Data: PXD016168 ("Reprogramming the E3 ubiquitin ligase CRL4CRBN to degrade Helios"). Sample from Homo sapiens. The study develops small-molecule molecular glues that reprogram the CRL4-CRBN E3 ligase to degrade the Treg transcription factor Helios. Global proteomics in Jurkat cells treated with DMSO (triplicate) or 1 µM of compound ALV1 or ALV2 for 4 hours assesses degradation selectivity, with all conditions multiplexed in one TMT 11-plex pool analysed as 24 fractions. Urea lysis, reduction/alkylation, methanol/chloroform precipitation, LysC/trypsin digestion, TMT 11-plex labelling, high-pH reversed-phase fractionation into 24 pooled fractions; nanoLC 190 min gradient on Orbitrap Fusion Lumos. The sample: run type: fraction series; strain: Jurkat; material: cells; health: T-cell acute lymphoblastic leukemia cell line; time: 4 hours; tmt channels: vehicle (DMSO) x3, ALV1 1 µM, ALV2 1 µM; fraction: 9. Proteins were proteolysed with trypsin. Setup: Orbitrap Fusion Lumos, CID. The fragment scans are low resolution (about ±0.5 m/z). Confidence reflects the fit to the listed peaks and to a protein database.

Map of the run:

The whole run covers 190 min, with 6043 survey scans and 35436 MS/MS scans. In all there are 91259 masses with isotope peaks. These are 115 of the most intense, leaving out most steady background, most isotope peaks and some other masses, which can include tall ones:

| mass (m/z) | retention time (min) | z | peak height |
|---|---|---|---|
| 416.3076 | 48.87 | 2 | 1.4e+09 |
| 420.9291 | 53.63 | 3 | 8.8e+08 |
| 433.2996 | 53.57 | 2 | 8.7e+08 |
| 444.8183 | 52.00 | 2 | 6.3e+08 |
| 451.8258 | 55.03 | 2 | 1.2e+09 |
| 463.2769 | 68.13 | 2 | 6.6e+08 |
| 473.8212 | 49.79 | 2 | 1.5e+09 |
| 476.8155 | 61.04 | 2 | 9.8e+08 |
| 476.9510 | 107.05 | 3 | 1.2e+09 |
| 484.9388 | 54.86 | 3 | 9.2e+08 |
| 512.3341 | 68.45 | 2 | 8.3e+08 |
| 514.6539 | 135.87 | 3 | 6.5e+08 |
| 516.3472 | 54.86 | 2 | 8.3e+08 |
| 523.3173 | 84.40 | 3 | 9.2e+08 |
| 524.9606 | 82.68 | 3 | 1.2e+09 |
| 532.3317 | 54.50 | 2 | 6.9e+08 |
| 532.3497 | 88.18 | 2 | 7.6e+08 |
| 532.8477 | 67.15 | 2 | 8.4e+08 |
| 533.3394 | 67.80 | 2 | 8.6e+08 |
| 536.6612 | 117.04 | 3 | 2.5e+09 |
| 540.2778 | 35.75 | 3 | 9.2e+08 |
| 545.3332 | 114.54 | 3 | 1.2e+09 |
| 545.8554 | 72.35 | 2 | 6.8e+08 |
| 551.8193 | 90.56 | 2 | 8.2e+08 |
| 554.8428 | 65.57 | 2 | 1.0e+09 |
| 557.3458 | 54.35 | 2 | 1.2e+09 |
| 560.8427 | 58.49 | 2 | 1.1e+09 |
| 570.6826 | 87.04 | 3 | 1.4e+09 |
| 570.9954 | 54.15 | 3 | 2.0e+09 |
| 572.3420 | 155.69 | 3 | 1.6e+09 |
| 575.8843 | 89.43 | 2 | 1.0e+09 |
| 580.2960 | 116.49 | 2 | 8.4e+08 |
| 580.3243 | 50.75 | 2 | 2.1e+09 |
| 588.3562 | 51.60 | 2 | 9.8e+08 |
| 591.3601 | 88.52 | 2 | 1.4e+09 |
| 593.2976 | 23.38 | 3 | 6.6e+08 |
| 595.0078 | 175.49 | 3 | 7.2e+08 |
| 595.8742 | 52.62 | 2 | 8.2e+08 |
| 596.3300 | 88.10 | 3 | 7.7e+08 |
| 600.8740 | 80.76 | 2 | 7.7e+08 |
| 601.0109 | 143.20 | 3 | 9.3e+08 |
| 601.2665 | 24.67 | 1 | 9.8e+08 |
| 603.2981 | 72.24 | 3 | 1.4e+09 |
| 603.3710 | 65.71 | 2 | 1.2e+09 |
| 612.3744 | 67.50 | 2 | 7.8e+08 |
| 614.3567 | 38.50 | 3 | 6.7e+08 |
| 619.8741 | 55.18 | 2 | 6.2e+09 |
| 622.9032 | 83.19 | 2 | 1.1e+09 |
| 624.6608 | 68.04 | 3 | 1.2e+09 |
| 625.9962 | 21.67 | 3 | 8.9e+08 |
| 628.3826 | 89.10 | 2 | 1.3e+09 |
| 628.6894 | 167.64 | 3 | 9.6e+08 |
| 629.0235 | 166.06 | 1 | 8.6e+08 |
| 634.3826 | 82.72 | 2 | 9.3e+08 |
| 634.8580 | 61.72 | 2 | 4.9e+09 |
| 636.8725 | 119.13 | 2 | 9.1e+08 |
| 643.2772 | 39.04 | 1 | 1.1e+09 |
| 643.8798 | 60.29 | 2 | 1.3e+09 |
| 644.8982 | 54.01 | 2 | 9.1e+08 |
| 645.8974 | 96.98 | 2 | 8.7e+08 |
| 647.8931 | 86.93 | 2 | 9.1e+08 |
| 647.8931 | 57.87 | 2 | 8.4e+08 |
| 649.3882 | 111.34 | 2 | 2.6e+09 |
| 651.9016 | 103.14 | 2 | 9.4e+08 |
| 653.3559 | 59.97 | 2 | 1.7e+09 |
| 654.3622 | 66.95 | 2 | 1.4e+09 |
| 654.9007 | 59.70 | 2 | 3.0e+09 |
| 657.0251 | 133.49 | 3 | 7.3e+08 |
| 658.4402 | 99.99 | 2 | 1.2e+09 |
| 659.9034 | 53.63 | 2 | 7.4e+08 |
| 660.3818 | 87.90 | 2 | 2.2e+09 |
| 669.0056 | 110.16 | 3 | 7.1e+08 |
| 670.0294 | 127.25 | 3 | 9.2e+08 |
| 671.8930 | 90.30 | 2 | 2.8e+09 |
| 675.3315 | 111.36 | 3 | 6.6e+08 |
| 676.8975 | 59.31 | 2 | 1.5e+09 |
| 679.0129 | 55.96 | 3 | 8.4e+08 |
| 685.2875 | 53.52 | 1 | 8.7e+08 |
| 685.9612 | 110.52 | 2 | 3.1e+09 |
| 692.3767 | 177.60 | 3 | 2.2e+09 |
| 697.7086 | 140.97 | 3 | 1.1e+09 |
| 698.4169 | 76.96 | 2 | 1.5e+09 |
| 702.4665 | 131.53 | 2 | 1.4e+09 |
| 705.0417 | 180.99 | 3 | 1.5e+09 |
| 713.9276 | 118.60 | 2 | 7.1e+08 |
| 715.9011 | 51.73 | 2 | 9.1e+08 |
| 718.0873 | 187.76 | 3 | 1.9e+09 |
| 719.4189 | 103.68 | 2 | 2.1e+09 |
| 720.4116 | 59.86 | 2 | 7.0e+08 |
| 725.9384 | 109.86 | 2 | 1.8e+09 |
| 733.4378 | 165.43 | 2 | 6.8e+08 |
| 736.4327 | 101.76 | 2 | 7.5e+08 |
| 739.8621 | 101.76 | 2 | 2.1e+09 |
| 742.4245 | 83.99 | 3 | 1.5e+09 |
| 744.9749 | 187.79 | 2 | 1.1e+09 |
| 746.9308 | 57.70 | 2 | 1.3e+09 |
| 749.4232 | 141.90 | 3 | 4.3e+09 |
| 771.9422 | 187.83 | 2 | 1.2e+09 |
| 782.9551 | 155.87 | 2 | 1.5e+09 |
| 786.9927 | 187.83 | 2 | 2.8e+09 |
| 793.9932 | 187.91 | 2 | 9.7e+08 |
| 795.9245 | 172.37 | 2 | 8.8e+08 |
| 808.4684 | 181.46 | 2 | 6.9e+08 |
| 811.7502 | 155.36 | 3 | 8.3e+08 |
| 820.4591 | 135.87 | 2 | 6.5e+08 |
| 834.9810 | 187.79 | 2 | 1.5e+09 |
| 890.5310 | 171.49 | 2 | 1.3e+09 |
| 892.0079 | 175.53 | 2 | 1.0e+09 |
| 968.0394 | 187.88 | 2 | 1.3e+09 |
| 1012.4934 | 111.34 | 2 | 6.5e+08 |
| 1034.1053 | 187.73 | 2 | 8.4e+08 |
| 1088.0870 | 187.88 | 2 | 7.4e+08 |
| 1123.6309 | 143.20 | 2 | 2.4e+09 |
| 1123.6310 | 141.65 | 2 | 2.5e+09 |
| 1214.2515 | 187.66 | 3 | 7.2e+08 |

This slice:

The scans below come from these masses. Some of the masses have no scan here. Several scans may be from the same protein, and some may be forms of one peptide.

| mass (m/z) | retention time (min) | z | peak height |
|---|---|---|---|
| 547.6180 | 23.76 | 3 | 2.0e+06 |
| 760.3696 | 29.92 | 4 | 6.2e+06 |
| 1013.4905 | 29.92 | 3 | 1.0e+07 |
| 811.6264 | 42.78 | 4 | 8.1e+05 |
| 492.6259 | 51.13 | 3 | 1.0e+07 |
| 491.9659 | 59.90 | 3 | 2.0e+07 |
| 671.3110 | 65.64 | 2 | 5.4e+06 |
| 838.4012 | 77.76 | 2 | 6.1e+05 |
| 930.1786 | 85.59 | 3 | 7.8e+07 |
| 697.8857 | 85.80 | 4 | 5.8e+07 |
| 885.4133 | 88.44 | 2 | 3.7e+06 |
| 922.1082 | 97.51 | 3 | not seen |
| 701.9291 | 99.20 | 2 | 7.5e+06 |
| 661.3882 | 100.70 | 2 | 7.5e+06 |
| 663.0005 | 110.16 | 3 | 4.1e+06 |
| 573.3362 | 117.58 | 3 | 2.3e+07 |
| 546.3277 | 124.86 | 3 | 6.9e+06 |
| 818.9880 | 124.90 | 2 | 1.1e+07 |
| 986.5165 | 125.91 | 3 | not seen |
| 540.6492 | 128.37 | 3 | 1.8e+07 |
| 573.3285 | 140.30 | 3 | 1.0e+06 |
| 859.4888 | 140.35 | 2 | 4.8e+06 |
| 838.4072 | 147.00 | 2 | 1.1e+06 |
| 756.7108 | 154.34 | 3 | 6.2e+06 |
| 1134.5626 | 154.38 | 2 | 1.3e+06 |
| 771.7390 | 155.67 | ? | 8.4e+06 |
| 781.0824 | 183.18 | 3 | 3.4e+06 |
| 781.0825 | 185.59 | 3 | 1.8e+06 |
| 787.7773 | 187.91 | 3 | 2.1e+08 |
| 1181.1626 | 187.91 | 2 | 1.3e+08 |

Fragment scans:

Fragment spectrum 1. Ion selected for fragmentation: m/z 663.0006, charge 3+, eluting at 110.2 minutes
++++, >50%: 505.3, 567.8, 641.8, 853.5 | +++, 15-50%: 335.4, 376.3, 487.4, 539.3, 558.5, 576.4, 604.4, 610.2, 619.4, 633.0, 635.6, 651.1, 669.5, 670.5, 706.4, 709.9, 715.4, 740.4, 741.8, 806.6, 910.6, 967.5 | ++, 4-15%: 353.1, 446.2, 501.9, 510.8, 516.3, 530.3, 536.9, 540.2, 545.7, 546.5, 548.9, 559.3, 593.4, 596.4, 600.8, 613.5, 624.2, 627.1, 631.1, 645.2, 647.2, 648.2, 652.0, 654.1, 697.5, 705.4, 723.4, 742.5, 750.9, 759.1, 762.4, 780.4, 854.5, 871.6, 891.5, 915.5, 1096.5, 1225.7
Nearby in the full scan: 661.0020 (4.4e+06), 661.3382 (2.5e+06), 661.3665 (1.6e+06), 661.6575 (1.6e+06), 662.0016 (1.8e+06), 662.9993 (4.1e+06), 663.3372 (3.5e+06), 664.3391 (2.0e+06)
What it could be: no reliable match

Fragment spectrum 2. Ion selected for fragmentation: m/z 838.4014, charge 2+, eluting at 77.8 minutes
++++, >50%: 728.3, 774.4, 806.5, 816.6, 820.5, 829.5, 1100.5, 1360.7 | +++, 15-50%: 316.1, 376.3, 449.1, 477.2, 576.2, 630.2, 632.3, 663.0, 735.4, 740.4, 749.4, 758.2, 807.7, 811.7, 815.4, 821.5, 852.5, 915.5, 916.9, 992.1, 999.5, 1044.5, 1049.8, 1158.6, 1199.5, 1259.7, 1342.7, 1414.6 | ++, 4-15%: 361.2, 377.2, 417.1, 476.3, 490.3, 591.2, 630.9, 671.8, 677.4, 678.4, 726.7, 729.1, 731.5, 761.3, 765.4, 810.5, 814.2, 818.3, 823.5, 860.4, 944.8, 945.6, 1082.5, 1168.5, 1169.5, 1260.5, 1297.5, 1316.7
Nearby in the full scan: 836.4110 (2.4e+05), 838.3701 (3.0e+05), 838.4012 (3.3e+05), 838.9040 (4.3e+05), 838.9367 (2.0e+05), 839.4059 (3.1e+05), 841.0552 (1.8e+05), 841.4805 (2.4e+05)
What it could be:
1. (tmt)-WGTIEVENTTHC(cam): 99%
From: Septin-9 (SEPTIN9, Q9UHD8)
What each peak is: 316.1 y2, 417.1 y3, 630.9 y11^2+, 632.3 y5, 749.4 b11^2+, 761.3 y6, 816.6 b5, 829.5 precursor-H2O^2+, 860.4 y7, 915.5 b6, 1044.5 b7, 1158.6 b8, 1259.7 b9, 1260.5 y11, 1342.7 b10-H2O, 1360.7 b10

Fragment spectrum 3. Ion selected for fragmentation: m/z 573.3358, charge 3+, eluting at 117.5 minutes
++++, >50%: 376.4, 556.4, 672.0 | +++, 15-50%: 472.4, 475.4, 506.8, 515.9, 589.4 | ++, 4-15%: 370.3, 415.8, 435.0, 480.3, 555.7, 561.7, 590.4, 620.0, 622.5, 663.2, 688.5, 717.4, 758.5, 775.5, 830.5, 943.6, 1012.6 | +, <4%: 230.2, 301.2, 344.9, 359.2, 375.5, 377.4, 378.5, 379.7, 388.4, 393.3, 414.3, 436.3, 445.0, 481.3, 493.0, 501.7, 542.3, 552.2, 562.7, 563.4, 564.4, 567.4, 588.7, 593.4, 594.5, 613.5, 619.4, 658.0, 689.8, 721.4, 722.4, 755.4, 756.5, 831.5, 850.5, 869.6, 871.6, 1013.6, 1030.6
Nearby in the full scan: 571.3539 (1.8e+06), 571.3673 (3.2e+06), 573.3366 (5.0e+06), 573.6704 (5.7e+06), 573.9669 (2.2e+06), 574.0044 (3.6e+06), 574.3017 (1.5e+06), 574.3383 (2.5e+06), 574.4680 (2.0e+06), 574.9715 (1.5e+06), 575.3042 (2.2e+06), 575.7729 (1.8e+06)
What it could be:
1. (tmt)-ETPC(cam)ILSVNVK(tmt): 99%
From: Activating transcription factor 7-interacting protein 1 (ATF7IP, Q6VMQ6)
What each peak is: 344.9 y4^2+, 376.4 y1, 377.4 y1 M+1, 388.4 y5^2+, 415.8 b5^2+, 445.0 y6^2+, 472.4 b6^2+, 475.4 y2, 506.8 b7-H2O^2+, 515.9 b7^2+, 556.4 b8-H2O^2+, 589.4 y3, 590.4 y3 M+1, 613.5 b9-H2O^2+, 622.5 b9^2+, 672.0 b10^2+, 688.5 y4, 717.4 b4, 758.5 y5-NH3, 775.5 y5, 830.5 b5, 831.5 b5 M+1, 943.6 b6, 1012.6 b7-H2O, 1013.6 b7-H2O M+1, 1030.6 b7

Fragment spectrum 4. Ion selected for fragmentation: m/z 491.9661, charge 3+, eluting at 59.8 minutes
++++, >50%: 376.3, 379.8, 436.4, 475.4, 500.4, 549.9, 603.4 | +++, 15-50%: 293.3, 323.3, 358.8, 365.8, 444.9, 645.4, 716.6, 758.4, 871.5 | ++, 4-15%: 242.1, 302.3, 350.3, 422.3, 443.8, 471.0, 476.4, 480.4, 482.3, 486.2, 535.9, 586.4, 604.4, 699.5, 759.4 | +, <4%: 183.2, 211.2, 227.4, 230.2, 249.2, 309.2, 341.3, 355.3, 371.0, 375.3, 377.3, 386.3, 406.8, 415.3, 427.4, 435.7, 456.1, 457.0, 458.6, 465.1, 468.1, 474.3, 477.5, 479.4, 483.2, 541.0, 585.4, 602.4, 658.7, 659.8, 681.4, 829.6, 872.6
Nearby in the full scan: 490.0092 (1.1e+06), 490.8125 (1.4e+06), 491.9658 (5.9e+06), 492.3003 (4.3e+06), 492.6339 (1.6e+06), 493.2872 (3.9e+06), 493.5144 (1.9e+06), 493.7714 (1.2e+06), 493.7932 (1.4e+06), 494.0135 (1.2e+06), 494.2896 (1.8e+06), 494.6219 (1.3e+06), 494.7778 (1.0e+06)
What it could be:
1. (tmt)-DHYLLQVK(tmt): 99%
From: Protocadherin Fat 1 (FAT1, Q14517)
What each peak is: 302.3 y3^2+, 323.3 b3^2+, 358.8 y4^2+, 376.3 y1, 377.3 y1 M+1, 379.8 b4^2+, 427.4 b5-H2O^2+, 436.4 b5^2+, 475.4 y2, 476.4 y2 M+1, 482.3 b2, 483.2 b2 M+1, 486.2 precursor-H2O^3+, 500.4 b6^2+, 549.9 b7^2+, 585.4 y3-H2O, 586.4 y3-NH3, 603.4 y3, 604.4 y3 M+1, 645.4 b3, 699.5 y4-NH3, 716.6 y4, 758.4 b4, 759.4 b4 M+1, 829.6 y5, 871.5 b5, 872.6 b5 M+1

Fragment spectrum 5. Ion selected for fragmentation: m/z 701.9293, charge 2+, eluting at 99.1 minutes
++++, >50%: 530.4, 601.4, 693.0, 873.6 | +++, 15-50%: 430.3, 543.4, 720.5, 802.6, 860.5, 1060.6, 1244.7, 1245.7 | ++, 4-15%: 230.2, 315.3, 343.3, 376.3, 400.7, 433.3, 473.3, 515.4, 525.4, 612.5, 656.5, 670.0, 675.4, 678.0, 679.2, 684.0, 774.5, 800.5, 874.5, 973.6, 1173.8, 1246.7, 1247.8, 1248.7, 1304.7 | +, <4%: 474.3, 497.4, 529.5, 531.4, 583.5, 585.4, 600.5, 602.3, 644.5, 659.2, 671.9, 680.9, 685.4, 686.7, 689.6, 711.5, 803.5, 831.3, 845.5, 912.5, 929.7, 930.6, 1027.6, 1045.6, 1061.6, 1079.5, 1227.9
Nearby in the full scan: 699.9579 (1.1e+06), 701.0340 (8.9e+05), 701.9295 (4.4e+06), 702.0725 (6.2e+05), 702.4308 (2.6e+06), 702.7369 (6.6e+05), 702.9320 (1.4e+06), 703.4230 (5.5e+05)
What it could be:
1. (tmt)-LSLC(cam)VAPGK(tmt): 99%
From: Three-prime repair exonuclease 1 (TREX1, Q9NSU2)
What each peak is: 315.3 a1, 343.3 b1, 376.3 y1, 430.3 b2, 433.3 y2, 515.4 a3, 525.4 b3-H2O, 530.4 y3, 531.4 y3 M+1, 543.4 b3, 583.5 y4-H2O, 601.4 y4, 602.3 y4 M+1, 675.4 a4, 685.4 b4-H2O, 693.0 precursor-H2O^2+, 774.5 a5, 802.6 b5, 803.5 b5 M+1, 845.5 a6, 860.5 y6, 873.6 b6, 874.5 b6 M+1, 973.6 y7, 1027.6 b8, 1060.6 y8, 1061.6 y8 M+1

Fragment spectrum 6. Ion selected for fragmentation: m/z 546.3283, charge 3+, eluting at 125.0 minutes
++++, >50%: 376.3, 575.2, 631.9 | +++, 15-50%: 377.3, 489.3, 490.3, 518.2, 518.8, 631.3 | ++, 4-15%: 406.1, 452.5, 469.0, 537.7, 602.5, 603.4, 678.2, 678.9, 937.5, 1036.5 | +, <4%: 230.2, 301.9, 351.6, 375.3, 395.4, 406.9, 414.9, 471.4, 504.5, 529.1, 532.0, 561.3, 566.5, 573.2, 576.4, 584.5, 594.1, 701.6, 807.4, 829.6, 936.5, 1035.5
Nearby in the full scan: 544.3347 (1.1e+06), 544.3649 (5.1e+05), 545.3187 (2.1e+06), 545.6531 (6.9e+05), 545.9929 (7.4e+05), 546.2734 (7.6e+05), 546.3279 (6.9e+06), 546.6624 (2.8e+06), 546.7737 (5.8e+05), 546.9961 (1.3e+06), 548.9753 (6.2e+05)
What it could be:
1. (tmt)-ASGQSFEVILK(tmt): 95%
From: Stathmin-3 (STMN3, Q9NZ72)
What each peak is: 301.9 y3^2+, 376.3 y1, 377.3 y1 M+1, 469.0 b7^2+, 471.4 y2-H2O, 489.3 y2, 518.2 b8^2+, 575.2 b9^2+, 602.5 y3, 631.3 b10^2+, 807.4 b6, 936.5 b7, 1035.5 b8

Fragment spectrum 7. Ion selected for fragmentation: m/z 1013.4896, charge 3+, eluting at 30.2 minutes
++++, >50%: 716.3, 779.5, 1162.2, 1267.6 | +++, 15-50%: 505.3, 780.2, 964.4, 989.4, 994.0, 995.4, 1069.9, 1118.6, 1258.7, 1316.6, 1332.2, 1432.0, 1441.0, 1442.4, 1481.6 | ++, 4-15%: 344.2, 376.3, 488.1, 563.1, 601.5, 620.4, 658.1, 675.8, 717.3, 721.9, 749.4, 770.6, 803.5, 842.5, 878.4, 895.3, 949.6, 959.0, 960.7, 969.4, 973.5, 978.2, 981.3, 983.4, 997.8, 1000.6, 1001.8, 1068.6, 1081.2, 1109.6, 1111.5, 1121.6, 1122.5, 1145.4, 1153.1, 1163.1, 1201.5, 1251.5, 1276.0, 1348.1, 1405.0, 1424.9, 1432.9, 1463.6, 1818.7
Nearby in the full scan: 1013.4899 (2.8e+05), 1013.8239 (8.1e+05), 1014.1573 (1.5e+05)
What it could be:
1. (tmt)-NGSLDSPGK(tmt)QDTEEDEEEDEK(tmt): 99%
From: Nuclear migration protein nudC (NUDC, Q9Y266)
What each peak is: 344.2 b1, 376.3 y1, 488.1 b3, 505.3 y2, 601.5 b4, 620.4 y3, 658.1 b9^2+, 716.3 b5, 717.3 b5 M+1, 721.9 b10^2+, 749.4 y4, 770.6 b11-H2O^2+, 779.5 b11^2+, 803.5 b6, 878.4 y5, 959.0 b14^2+, 989.4 y6-H2O, 1069.9 y14^2+, 1081.2 b16^2+, 1109.6 y15-H2O^2+, 1118.6 y15^2+, 1122.5 y7, 1145.4 b17^2+, 1153.1 y16-H2O^2+, 1162.2 y16^2+, 1251.5 y8, 1258.7 b19-H2O^2+, 1267.6 b19^2+, 1276.0 y18^2+, 1332.2 b20^2+, 1348.1 y20^2+, 1463.6 y10-H2O, 1481.6 y10

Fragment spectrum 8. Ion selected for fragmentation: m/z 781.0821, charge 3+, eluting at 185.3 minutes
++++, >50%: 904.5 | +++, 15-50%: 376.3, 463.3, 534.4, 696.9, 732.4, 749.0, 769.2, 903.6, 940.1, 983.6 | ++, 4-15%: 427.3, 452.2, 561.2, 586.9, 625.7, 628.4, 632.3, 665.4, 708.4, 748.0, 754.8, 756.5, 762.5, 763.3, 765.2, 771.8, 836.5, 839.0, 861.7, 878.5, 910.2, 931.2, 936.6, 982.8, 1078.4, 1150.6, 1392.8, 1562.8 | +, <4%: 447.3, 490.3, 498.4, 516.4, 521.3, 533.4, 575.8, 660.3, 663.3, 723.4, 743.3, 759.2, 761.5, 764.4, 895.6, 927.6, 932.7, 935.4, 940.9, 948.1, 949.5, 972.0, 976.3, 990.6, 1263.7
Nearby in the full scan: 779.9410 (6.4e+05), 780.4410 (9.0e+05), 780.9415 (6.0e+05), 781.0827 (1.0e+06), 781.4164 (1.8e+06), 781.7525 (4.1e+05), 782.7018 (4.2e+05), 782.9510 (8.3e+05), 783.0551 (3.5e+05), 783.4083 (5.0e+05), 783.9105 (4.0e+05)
What it could be:
1. (tmt)-DLAVQFSC(cam)IEAVNMASK(tmt): 99%
From: Origin recognition complex subunit 6 (ORC6, Q9Y5N6)
What each peak is: 376.3 y1, 463.3 y2, 516.4 y3-H2O, 534.4 y3, 575.8 b8^2+, 628.4 b4, 632.3 b9^2+, 665.4 y4, 696.9 b10^2+, 723.4 b11-H2O^2+, 732.4 b11^2+, 756.5 b5, 761.5 y5-H2O, 762.5 y5-NH3, 839.0 b13^2+, 878.5 y6, 895.6 b14-H2O^2+, 903.6 b6, 904.5 b14^2+, 940.1 b15^2+, 949.5 y7, 983.6 b16^2+, 990.6 b7, 1150.6 b8, 1263.7 b9, 1392.8 b10, 1562.8 b12

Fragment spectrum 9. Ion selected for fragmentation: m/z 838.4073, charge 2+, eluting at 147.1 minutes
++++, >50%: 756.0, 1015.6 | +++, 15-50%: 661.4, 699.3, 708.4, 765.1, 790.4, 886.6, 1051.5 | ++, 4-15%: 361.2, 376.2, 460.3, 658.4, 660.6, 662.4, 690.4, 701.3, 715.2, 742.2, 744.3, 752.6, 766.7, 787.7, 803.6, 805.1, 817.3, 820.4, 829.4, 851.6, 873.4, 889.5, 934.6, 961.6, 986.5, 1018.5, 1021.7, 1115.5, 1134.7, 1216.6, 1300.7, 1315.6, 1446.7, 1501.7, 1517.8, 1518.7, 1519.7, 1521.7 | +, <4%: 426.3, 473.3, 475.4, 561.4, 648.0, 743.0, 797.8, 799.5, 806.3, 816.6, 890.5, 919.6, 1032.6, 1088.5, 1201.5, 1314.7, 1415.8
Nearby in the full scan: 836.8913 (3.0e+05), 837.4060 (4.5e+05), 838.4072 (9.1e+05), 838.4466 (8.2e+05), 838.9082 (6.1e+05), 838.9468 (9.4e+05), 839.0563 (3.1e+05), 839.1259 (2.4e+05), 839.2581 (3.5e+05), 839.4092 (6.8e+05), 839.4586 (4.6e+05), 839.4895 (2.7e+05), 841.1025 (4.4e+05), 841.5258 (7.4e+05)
What it could be:
1. (tmt)-MVTEIMSMGYER: 90%
From: UV excision repair protein RAD23 homolog B (RAD23B, P54727)
What each peak is: 361.2 b1, 460.3 b2, 561.4 b3, 658.4 y11^2+, 690.4 b4, 803.6 b5, 829.4 precursor-H2O^2+, 873.4 y7, 934.6 b6, 986.5 y8, 1021.7 b7, 1115.5 y9, 1134.7 b8-H2O, 1216.6 y10, 1315.6 y11, 1501.7 b11

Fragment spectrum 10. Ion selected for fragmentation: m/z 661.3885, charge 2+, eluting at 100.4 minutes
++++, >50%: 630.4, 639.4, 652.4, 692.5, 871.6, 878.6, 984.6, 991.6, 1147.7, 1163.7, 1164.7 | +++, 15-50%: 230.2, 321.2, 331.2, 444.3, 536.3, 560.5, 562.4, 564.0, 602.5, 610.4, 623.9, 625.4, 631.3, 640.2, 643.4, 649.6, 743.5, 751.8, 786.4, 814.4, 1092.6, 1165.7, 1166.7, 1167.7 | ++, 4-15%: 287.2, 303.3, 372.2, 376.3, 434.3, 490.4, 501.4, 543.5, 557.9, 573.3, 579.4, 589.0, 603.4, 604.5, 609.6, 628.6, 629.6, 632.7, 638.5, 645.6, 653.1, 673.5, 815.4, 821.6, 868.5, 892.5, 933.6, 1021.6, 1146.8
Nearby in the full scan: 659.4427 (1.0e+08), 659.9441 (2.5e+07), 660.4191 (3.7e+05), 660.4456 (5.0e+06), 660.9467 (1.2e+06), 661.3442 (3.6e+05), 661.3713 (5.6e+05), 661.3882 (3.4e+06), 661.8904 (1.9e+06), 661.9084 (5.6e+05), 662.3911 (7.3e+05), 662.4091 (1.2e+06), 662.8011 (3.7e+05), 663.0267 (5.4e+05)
What it could be:
1. (tmt)-TLGELQLYR: 99%
From: NGFI-A-binding protein 1 (NAB1, Q13506) (or a close relative)
What each peak is: 303.3 a1, 321.2 y2-NH3, 331.2 b1, 434.3 y3-NH3, 444.3 b2, 501.4 b3, 562.4 y4-NH3, 579.4 y4, 630.4 b4, 631.3 b4 M+1, 652.4 precursor-H2O^2+, 692.5 y5, 743.5 b5, 821.6 y6, 871.6 b6, 878.6 y7, 984.6 b7, 991.6 y8, 1147.7 b8

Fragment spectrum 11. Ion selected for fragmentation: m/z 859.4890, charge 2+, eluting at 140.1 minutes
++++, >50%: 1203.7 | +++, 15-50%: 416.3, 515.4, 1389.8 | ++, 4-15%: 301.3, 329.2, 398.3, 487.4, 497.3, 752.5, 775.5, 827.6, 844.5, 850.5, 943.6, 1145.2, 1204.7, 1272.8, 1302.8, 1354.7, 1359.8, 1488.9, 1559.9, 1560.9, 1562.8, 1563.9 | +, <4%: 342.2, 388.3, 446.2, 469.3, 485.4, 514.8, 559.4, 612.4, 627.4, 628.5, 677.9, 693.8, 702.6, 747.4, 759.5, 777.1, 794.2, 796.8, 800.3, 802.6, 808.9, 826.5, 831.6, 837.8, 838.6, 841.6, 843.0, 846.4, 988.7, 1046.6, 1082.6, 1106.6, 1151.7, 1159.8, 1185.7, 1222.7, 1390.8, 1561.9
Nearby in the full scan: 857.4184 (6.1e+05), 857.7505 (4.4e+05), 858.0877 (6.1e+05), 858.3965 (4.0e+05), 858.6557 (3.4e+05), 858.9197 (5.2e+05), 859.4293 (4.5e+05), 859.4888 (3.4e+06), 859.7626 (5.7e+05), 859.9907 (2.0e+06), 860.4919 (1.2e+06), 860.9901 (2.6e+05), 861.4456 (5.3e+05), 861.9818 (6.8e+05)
What it could be:
1. (tmt)-VSVPYPSSLLSPSR: 99%
From: Peroxynitrite isomerase THAP4 (THAP4, Q8WY91)
What each peak is: 301.3 a1, 329.2 b1, 388.3 a2, 398.3 b2-H2O, 416.3 b2, 446.2 y4, 487.4 a3, 497.3 b3-H2O, 515.4 b3, 559.4 y5, 612.4 b4, 747.4 a5, 775.5 b5, 844.5 a6, 850.5 precursor-H2O^2+, 943.6 y9, 1046.6 b8, 1106.6 y10, 1159.8 b9, 1185.7 y11-H2O, 1203.7 y11, 1204.7 y11 M+1, 1272.8 b10, 1302.8 y12, 1359.8 b11, 1389.8 y13, 1390.8 y13 M+1

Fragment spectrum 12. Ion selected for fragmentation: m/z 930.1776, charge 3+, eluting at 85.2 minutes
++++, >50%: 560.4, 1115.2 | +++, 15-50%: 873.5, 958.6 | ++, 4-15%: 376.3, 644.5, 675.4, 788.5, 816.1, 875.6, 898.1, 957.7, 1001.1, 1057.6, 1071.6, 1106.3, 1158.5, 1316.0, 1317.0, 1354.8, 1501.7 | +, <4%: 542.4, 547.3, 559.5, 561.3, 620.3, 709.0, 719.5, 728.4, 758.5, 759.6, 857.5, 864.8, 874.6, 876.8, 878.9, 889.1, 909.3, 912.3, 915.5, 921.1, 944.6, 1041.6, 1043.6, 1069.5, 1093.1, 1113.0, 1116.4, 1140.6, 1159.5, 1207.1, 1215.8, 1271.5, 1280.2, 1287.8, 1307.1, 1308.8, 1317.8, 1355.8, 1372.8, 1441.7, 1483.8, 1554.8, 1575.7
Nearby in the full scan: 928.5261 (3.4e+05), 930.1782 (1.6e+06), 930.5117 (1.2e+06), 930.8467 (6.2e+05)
What it could be:
1. (tmt)-ESTQLSPADLTEGK(tmt)PTDPSK(tmt): 99%
From: RNA cytosine C(5)-methyltransferase NSUN2 (NSUN2, Q08J23)
What each peak is: 376.3 y1, 542.4 y3-H2O, 547.3 b3, 560.4 y3, 561.3 y3 M+1, 644.5 y8^2+, 788.5 b5, 816.1 y11^2+, 857.5 b6-H2O, 873.5 y6, 874.6 y6 M+1, 875.6 b6, 876.8 b6 M+1, 909.3 y13^2+, 944.6 a7, 957.7 y14^2+, 958.6 b14^2+, 1001.1 y15^2+, 1043.6 b8, 1106.3 b17-H2O^2+, 1115.2 b17^2+, 1140.6 b9-H2O, 1158.5 b9, 1159.5 b9 M+1, 1215.8 y19^2+, 1287.8 y8, 1354.8 b11-H2O, 1372.8 b11, 1483.8 b12-H2O, 1501.7 b12

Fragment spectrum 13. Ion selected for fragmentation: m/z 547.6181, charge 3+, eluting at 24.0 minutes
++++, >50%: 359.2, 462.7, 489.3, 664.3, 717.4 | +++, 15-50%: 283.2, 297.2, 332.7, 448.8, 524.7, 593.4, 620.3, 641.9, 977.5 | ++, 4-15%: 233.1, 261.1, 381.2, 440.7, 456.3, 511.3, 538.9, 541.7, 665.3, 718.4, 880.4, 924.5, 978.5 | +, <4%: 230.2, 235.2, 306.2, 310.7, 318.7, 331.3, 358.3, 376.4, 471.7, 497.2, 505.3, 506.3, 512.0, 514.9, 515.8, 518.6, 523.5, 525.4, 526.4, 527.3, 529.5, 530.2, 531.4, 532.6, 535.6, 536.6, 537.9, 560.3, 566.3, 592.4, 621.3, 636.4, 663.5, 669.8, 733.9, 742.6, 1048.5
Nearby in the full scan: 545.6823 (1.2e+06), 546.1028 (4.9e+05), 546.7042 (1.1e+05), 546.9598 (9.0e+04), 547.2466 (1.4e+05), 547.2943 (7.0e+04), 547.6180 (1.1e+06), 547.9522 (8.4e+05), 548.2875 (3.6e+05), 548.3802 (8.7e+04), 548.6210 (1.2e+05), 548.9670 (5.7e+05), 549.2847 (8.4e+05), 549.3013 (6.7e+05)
What it could be:
1. (tmt)-EPHAPYPPGYQR: 99%
From: Protocadherin Fat 1 (FAT1, Q14517)
What each peak is: 297.2 b3^2+, 310.7 y5^2+, 331.3 a1, 332.7 b4^2+, 359.2 b1 or y6^2+, 381.2 b5^2+, 440.7 y7^2+, 456.3 b2, 462.7 b6^2+, 489.3 y8^2+, 506.3 y4-NH3, 511.3 b7^2+, 524.7 y9^2+, 593.4 b3, 620.3 y5, 621.3 y5 M+1, 636.4 a4, 641.9 y11^2+, 664.3 b4, 665.3 b4 M+1, 717.4 y6, 718.4 y6 M+1, 880.4 y7, 924.5 b6, 977.5 y8, 978.5 y8 M+1, 1048.5 y9

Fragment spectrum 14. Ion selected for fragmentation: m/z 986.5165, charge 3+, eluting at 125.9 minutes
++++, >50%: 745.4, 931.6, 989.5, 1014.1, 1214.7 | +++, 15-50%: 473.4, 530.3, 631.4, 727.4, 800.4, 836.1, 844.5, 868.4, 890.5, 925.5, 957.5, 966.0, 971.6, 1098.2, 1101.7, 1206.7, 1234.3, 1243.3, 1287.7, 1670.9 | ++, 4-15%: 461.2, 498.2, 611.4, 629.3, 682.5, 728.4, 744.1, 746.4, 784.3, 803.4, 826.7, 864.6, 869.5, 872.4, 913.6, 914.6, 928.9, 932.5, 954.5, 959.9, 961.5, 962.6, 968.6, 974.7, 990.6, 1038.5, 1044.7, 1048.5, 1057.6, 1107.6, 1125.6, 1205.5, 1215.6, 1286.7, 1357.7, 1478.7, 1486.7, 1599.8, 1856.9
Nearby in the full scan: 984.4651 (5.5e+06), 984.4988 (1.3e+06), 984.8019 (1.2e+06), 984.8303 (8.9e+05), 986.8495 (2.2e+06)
What it could be:
1. (tmt)-C(cam)APASSSVPAEAELAGEGISVNTGPK(tmt): 99%
From: Phosducin-like protein (PDCL, Q13371)
What each peak is: 461.2 b2, 473.4 y2, 530.3 y3, 611.4 b4-H2O, 629.3 b4, 631.4 y4, 727.4 y5-H2O or y13-H2O^2+, 744.1 b13^2+, 745.4 y5, 746.4 y5 M+1, 800.4 b14^2+, 803.4 b6, 836.1 b15^2+, 844.5 y6, 864.6 b16^2+, 872.4 b7-H2O, 890.5 b7, 913.6 y7-H2O, 914.6 y7-NH3, 928.9 b17^2+, 931.6 y7, 932.5 y7 M+1, 957.5 b18^2+, 971.6 b8-H2O, 989.5 b8, 990.6 b8 M+1, 1014.1 b19^2+, 1044.7 y8, 1048.5 b20-H2O^2+, 1057.6 b20^2+, 1098.2 b21-H2O^2+, 1101.7 y9, 1205.5 b23-H2O^2+, 1214.7 b23^2+, 1234.3 b24-H2O^2+, 1243.3 b24^2+, 1286.7 b11, 1287.7 y11, 1357.7 b12, 1486.7 b13, 1599.8 b14, 1670.9 b15, 1856.9 b17

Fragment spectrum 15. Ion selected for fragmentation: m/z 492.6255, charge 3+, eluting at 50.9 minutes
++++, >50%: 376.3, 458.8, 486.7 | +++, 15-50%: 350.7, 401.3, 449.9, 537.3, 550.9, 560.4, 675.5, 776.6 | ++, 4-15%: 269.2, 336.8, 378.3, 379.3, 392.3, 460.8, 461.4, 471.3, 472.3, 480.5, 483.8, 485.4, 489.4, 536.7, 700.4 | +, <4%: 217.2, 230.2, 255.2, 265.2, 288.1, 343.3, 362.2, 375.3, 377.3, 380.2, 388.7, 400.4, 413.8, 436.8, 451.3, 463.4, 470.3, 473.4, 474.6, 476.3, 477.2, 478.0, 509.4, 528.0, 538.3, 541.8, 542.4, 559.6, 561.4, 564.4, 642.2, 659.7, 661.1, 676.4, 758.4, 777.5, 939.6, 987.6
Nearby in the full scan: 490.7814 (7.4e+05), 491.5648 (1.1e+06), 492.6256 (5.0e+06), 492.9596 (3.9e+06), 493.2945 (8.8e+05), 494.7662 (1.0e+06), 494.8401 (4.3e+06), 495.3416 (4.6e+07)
What it could be:
1. (tmt)-LGHYTDAIK(tmt): 99%
From: Small glutamine-rich tetratricopeptide repeat-containing protein beta (SGTB, Q96EQ0)
What each peak is: 269.2 b3^2+, 350.7 b4^2+, 376.3 y1, 377.3 y1 M+1, 392.3 b5-H2O^2+, 400.4 b2, 401.3 b5^2+, 449.9 b6-H2O^2+, 458.8 b6^2+, 461.4 y6-H2O^2+, 470.3 y6^2+, 471.3 y2-H2O, 485.4 b7-H2O^2+, 486.7 precursor-H2O^3+, 489.4 y2, 509.4 a3, 537.3 b3, 538.3 b3 M+1, 541.8 b8-H2O^2+, 550.9 b8^2+, 560.4 y3, 561.4 y3 M+1, 675.5 y4, 676.4 y4 M+1, 700.4 b4, 776.6 y5, 777.5 y5 M+1, 939.6 y6, 987.6 b7

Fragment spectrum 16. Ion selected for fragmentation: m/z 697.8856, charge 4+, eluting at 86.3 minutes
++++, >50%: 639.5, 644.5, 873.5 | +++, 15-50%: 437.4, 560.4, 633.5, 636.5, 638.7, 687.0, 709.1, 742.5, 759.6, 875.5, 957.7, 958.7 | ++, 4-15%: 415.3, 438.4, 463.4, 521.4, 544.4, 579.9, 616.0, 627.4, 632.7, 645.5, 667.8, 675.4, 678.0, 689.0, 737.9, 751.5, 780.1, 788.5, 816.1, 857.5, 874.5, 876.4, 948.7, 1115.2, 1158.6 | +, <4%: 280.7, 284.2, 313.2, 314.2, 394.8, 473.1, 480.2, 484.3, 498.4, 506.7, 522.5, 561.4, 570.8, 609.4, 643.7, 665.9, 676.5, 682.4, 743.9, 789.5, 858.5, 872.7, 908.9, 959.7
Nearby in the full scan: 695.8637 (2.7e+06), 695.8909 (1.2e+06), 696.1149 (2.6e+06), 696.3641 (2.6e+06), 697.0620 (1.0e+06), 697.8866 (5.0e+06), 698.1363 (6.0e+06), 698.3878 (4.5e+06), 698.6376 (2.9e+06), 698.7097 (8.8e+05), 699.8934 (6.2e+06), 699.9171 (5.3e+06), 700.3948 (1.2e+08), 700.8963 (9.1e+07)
The same neutral mass as scan 12, at another charge. Shared peaks include that scan's b9, b14^2+, b17^2+, y3, y6, y8^2+, y11^2+ and y14^2+.
What it could be:
1. (tmt)-ESTQLSPADLTEGK(tmt)PTDPSK(tmt): 99%
From: RNA cytosine C(5)-methyltransferase NSUN2 (NSUN2, Q08J23)
What each peak is: 280.7 y3^2+, 437.4 y6^2+, 463.4 y2, 544.4 y11^3+, 560.4 y3, 561.4 y3 M+1, 579.9 b9^2+, 616.0 y7^2+, 636.5 b10^2+, 638.7 y14^3+, 644.5 y8^2+, 675.4 y4 or b4, 678.0 b11-H2O^2+, 687.0 b11^2+, 709.1 y9^2+, 742.5 b12-H2O^2+, 759.6 y10^2+, 780.1 b13^2+, 788.5 b5, 789.5 b5 M+1, 816.1 y11^2+, 857.5 b6-H2O, 873.5 y6, 874.5 y6 M+1, 875.5 b6, 876.4 b6 M+1, 957.7 y14^2+, 958.7 b14^2+, 1115.2 b17^2+, 1158.6 b9

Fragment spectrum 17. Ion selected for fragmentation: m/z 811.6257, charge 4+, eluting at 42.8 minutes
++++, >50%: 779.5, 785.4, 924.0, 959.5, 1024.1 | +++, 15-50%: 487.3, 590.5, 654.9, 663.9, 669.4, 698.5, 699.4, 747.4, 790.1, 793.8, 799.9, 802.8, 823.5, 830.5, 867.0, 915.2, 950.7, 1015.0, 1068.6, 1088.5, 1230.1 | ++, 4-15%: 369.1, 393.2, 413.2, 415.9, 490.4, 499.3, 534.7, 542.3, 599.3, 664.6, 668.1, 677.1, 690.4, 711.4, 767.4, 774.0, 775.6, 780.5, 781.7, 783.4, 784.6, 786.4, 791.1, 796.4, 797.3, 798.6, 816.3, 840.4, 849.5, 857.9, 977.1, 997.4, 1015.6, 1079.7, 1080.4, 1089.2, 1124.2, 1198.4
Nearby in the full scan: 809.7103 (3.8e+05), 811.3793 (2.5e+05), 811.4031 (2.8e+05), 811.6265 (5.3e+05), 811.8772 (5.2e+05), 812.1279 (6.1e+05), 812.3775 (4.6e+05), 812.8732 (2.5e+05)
What it could be:
1. (tmt)-AGEPNSPDAEEANSPDVTAGC(cam)DPAGVHPPR: 90%
From: RNA cytosine C(5)-methyltransferase NSUN2 (NSUN2, Q08J23)
What each peak is: 369.1 y3, 415.9 y8^2+, 487.3 b3, 499.3 b8^2+, 668.1 y13^2+, 698.5 b5, 767.4 b6-H2O, 785.4 b6, 786.4 b6 M+1, 823.5 y16^2+, 830.5 y8, 857.9 y17-H2O^2+, 867.0 y17^2+, 924.0 y18^2+, 959.5 y19^2+, 1024.1 y20^2+, 1068.6 b9, 1079.7 y21-H2O^2+, 1088.5 y21^2+ or y10-NH3, 1124.2 y22^2+, 1198.4 b22-H2O^2+, 1230.1 y24^2+

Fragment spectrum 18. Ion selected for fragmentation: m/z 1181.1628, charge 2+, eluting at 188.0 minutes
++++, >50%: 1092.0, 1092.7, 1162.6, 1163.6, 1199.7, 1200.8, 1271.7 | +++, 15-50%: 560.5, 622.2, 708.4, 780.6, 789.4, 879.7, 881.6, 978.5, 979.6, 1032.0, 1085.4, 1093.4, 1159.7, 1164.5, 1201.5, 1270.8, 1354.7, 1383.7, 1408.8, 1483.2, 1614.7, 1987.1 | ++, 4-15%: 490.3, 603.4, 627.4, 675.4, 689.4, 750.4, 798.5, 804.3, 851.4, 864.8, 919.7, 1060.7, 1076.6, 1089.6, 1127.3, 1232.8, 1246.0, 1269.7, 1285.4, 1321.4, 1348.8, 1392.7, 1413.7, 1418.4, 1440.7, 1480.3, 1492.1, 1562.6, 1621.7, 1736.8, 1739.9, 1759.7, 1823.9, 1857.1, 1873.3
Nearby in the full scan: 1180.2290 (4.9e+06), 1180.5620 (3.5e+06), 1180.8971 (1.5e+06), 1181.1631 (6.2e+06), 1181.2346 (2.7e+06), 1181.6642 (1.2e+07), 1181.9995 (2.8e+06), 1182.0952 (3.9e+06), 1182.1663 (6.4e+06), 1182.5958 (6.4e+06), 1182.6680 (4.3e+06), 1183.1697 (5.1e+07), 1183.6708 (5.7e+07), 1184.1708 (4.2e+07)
What it could be:
1. (tmt)-EMIFEVLAPLAENDAIK(tmt): 99%
From: Rap1 GTPase-GDP dissociation stimulator 1 (RAP1GDS1, P52306)
What each peak is: 490.3 b2, 560.5 y3, 603.4 b3, 675.4 y4, 750.4 b4, 789.4 y5, 851.4 a5, 978.5 b6, 1092.0 b7, 1162.6 b8, 1199.7 y9, 1270.8 y10, 1354.7 b10-H2O, 1383.7 y11, 1483.2 y12

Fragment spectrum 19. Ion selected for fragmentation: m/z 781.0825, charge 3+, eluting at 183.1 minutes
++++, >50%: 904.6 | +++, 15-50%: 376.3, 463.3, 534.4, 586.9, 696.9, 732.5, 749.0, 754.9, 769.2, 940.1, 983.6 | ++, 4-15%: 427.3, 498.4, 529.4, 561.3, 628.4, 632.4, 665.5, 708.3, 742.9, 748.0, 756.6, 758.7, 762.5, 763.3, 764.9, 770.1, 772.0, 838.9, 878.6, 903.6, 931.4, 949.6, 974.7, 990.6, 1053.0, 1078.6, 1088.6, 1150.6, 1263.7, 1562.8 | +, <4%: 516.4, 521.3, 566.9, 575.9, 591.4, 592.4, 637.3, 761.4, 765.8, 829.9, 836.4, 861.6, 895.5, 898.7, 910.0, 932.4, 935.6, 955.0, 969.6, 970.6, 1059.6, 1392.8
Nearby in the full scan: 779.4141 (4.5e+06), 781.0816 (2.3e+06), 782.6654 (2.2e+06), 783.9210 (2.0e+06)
The same precursor as scan 8, but 2 min earlier. Shared peaks include scan 8's b15^2+, b16^2+, y1, y2, y3, y4, y6 and y7.
What it could be:
1. (tmt)-DLAVQFSC(cam)IEAVNMASK(tmt): 99%
From: Origin recognition complex subunit 6 (ORC6, Q9Y5N6)
What each peak is: 376.3 y1, 463.3 y2, 516.4 y3-H2O, 529.4 b3, 534.4 y3, 566.9 b8-H2O^2+, 575.9 b8^2+, 628.4 b4, 632.4 b9^2+, 665.5 y4, 696.9 b10^2+, 732.5 b11^2+, 756.6 b5, 761.4 y5-H2O, 762.5 y5-NH3, 838.9 b13^2+, 861.6 y6-NH3, 878.6 y6, 895.5 b14-H2O^2+, 903.6 b6, 904.6 b14^2+, 940.1 b15^2+, 949.6 y7, 974.7 b16-H2O^2+, 983.6 b16^2+, 990.6 b7, 1078.6 y8, 1150.6 b8, 1263.7 b9, 1392.8 b10, 1562.8 b12

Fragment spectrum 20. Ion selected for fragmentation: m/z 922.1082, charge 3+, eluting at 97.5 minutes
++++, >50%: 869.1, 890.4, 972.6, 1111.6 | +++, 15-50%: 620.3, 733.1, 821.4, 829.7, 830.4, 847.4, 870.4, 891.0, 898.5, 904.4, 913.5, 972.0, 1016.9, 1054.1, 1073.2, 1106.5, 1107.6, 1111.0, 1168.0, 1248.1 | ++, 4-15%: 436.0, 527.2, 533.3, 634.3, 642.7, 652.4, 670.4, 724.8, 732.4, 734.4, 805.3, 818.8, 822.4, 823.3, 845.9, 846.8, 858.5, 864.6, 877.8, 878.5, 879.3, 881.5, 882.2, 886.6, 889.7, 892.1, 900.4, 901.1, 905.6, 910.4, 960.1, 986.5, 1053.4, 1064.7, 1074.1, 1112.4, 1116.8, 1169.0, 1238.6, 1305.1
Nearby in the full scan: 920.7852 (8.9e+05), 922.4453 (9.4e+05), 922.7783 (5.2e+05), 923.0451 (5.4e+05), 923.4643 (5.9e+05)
What it could be:
1. GVNC(cam)IDYYSGGDK(tmt)PYLISGADDR: 99%
From: Coatomer subunit beta' (COPB2, P35606)
What each peak is: 533.3 y5, 620.3 y6, 732.4 y11^2+, 805.3 b7-NH3, 818.8 y13^2+, 847.4 y14^2+, 878.5 b14^2+, 881.5 y15-H2O^2+, 890.4 y15^2+, 960.1 b15^2+, 972.0 y16^2+, 1016.9 b16^2+, 1053.4 y17^2+, 1073.2 b17^2+, 1106.5 y10, 1107.6 y10 M+1, 1111.0 y18^2+, 1116.8 b18^2+, 1168.0 y19^2+, 1248.1 y20^2+, 1305.1 y21^2+

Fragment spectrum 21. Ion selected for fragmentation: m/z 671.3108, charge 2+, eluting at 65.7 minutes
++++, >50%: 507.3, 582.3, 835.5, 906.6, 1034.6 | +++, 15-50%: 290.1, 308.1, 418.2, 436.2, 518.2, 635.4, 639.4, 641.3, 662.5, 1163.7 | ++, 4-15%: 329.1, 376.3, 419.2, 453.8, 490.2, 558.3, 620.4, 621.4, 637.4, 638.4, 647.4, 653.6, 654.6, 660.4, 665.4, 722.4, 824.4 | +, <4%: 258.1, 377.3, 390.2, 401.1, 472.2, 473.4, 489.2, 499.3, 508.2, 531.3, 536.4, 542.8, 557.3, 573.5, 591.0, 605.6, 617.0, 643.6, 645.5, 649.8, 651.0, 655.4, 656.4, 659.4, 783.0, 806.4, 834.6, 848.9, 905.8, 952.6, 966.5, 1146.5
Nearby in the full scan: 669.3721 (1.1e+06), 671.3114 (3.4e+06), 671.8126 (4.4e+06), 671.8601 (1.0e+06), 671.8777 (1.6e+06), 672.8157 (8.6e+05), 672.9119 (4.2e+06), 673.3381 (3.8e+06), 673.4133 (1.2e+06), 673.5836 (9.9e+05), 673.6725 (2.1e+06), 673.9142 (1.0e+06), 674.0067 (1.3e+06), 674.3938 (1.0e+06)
What it could be:
1. (tmt)-C(cam)QFGLAQEC(cam): 99%
From: Coatomer subunit beta' (COPB2, P35606)
What each peak is: 290.1 y2-H2O, 308.1 y2, 390.2 b1, 418.2 y3-H2O, 436.2 y3, 489.2 y4-H2O, 507.3 y4, 508.2 y4 M+1, 518.2 b2, 620.4 y5, 637.4 a3, 647.4 b3-H2O, 659.4 y6-H2O, 660.4 y6-NH3, 662.5 precursor-H2O^2+, 665.4 b3, 722.4 b4, 806.4 y7-H2O, 824.4 y7, 835.5 b5, 906.6 b6, 952.6 y8, 1034.6 b7, 1163.7 b8

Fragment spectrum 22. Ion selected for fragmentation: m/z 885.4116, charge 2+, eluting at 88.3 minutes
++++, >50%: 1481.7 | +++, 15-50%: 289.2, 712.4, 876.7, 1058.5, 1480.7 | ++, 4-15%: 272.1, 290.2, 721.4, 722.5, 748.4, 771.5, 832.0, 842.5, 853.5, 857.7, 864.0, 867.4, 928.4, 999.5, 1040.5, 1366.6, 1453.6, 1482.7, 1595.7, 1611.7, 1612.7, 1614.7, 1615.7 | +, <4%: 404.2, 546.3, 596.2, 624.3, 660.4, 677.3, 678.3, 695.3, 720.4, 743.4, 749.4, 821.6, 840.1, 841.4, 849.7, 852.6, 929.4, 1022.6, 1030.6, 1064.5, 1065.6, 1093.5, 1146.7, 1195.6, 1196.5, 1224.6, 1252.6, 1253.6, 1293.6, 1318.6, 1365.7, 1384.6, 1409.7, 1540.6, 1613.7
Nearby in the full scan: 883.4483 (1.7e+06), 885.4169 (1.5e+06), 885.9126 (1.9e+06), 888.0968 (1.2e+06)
What it could be:
1. (tmt)-SC(cam)FFASEPYYNR: 99%
From: Isoform Sp100-C of Nuclear autoantigen Sp-100 (SP100, P23497-4)
What each peak is: 272.1 y2-NH3, 289.2 y2 or a1, 624.3 b3, 695.3 y5-NH3, 712.4 y5, 743.4 a4, 771.5 b4, 841.4 y6, 842.5 b5, 876.7 precursor-H2O^2+, 928.4 y7, 929.4 b6, 999.5 y8, 1030.6 a7, 1040.5 b7-H2O, 1058.5 b7, 1146.7 y9, 1293.6 y10, 1318.6 b9, 1453.6 y11, 1481.7 b10, 1482.7 b10 M+1, 1595.7 b11

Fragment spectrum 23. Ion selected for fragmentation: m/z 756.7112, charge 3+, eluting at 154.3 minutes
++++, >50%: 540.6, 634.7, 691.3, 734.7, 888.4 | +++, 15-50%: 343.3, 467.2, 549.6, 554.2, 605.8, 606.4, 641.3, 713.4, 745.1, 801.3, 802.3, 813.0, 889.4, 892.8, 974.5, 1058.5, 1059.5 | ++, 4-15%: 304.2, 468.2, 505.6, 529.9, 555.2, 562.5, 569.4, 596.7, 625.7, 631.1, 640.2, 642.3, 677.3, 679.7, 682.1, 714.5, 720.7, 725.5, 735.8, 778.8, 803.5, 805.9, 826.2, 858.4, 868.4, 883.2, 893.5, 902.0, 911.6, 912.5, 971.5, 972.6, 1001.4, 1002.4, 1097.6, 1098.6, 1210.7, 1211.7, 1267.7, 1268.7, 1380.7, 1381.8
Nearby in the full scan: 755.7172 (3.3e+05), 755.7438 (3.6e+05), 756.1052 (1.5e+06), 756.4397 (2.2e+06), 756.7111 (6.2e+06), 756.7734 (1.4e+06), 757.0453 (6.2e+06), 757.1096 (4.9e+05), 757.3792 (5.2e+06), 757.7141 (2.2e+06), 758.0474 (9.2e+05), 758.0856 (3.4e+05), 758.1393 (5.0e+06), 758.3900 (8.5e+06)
What it could be:
1. (tmt)-LPEGSPTWLGISC(cam)SSYER: 99%
From: NGFI-A-binding protein 1 (NAB1, Q13506)
What each peak is: 304.2 y2, 343.3 b1, 467.2 y3, 468.2 y3 M+1, 529.9 y9^2+, 554.2 y4, 555.2 y4 M+1, 569.4 b3, 605.8 b9^2+, 634.7 b10^2+, 641.3 y5, 642.3 y5 M+1, 679.7 y11^2+, 691.3 b11^2+, 713.4 b5, 725.5 b12-H2O^2+, 734.7 b12^2+, 801.3 y6, 802.3 y6 M+1, 813.0 y14-H2O^2+, 858.4 b14^2+, 888.4 y7, 889.4 y7 M+1, 893.5 b7-H2O, 911.6 b7, 912.5 b7 M+1, 1001.4 y8, 1002.4 y8 M+1, 1058.5 y9, 1097.6 b8, 1210.7 b9, 1267.7 b10, 1380.7 b11

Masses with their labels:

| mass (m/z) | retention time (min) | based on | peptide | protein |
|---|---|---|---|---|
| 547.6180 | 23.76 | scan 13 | (tmt)-EPHAPYPPGYQR | FAT1 |
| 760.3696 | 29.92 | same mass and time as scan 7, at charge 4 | (tmt)-NGSLDSPGK(tmt)QDTEEDEEEDEK(tmt) | NUDC |
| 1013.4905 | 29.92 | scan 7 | (tmt)-NGSLDSPGK(tmt)QDTEEDEEEDEK(tmt) | NUDC |
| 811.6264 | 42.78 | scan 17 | (tmt)-AGEPNSPDAEEANSPDVTAGC(cam)DPAGVHPPR | NSUN2 |
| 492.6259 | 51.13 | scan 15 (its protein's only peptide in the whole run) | (tmt)-LGHYTDAIK(tmt) | SGTB (rests on one peptide) |
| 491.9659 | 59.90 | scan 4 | (tmt)-DHYLLQVK(tmt) | FAT1 |
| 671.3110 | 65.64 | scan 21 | (tmt)-C(cam)QFGLAQEC(cam) | COPB2 |
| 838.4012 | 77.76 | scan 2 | (tmt)-WGTIEVENTTHC(cam) | SEPTIN9 |
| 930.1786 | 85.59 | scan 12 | (tmt)-ESTQLSPADLTEGK(tmt)PTDPSK(tmt) | NSUN2 |
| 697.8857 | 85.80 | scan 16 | (tmt)-ESTQLSPADLTEGK(tmt)PTDPSK(tmt) | NSUN2 |
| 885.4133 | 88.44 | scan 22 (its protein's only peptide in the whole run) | (tmt)-SC(cam)FFASEPYYNR | SP100 (rests on one peptide) |
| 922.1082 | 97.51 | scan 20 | GVNC(cam)IDYYSGGDK(tmt)PYLISGADDR | COPB2 |
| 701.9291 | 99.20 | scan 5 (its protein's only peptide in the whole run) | (tmt)-LSLC(cam)VAPGK(tmt) | TREX1 (rests on one peptide) |
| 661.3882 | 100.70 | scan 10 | (tmt)-TLGELQLYR | NAB1 (or a close relative) |
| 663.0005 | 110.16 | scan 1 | no label | - |
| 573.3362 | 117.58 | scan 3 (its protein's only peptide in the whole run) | (tmt)-ETPC(cam)ILSVNVK(tmt) | ATF7IP (rests on one peptide) |
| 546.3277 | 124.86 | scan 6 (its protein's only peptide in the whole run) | (tmt)-ASGQSFEVILK(tmt) | STMN3 (rests on one peptide) |
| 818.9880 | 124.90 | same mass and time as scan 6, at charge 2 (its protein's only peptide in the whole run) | (tmt)-ASGQSFEVILK(tmt) | STMN3 (rests on one peptide) |
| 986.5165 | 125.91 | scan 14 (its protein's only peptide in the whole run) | (tmt)-C(cam)APASSSVPAEAELAGEGISVNTGPK(tmt) | PDCL (rests on one peptide) |
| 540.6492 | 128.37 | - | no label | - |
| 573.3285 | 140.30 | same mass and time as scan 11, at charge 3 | (tmt)-VSVPYPSSLLSPSR | THAP4 |
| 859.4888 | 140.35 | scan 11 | (tmt)-VSVPYPSSLLSPSR | THAP4 |
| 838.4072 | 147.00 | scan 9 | (tmt)-MVTEIMSMGYER | RAD23B |
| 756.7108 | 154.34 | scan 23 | (tmt)-LPEGSPTWLGISC(cam)SSYER | NAB1 |
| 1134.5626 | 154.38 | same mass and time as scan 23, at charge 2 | (tmt)-LPEGSPTWLGISC(cam)SSYER | NAB1 |
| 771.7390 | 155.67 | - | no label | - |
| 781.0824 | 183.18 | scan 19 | (tmt)-DLAVQFSC(cam)IEAVNMASK(tmt) | ORC6 |
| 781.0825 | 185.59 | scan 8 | (tmt)-DLAVQFSC(cam)IEAVNMASK(tmt) | ORC6 |
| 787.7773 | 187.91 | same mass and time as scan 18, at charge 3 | (tmt)-EMIFEVLAPLAENDAIK(tmt) | RAP1GDS1 |
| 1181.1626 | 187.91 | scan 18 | (tmt)-EMIFEVLAPLAENDAIK(tmt) | RAP1GDS1 |

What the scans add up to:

- Scans 4 and 13: 2 peptides of Protocadherin Fat 1 (FAT1, Q14517). These scans cover residues 3509-3516 and 4514-4525 of its 4588 residues.
- Scans 10 and 23: 2 peptides of NGFI-A-binding protein 1 (NAB1, Q13506). These scans cover residues 8-16 and 99-116 of its 487 residues. 1 of the peptides could also come from a close relative.
- Scans 12, 16 and 17: 2 peptides of RNA cytosine C(5)-methyltransferase NSUN2 (NSUN2, Q08J23). These scans cover residues 451-470 and 738-767 of its 767 residues.
- Scans 20 and 21: 2 peptides of Coatomer subunit beta' (COPB2, P35606). These scans cover residues 187-209 and 681-689 of its 906 residues.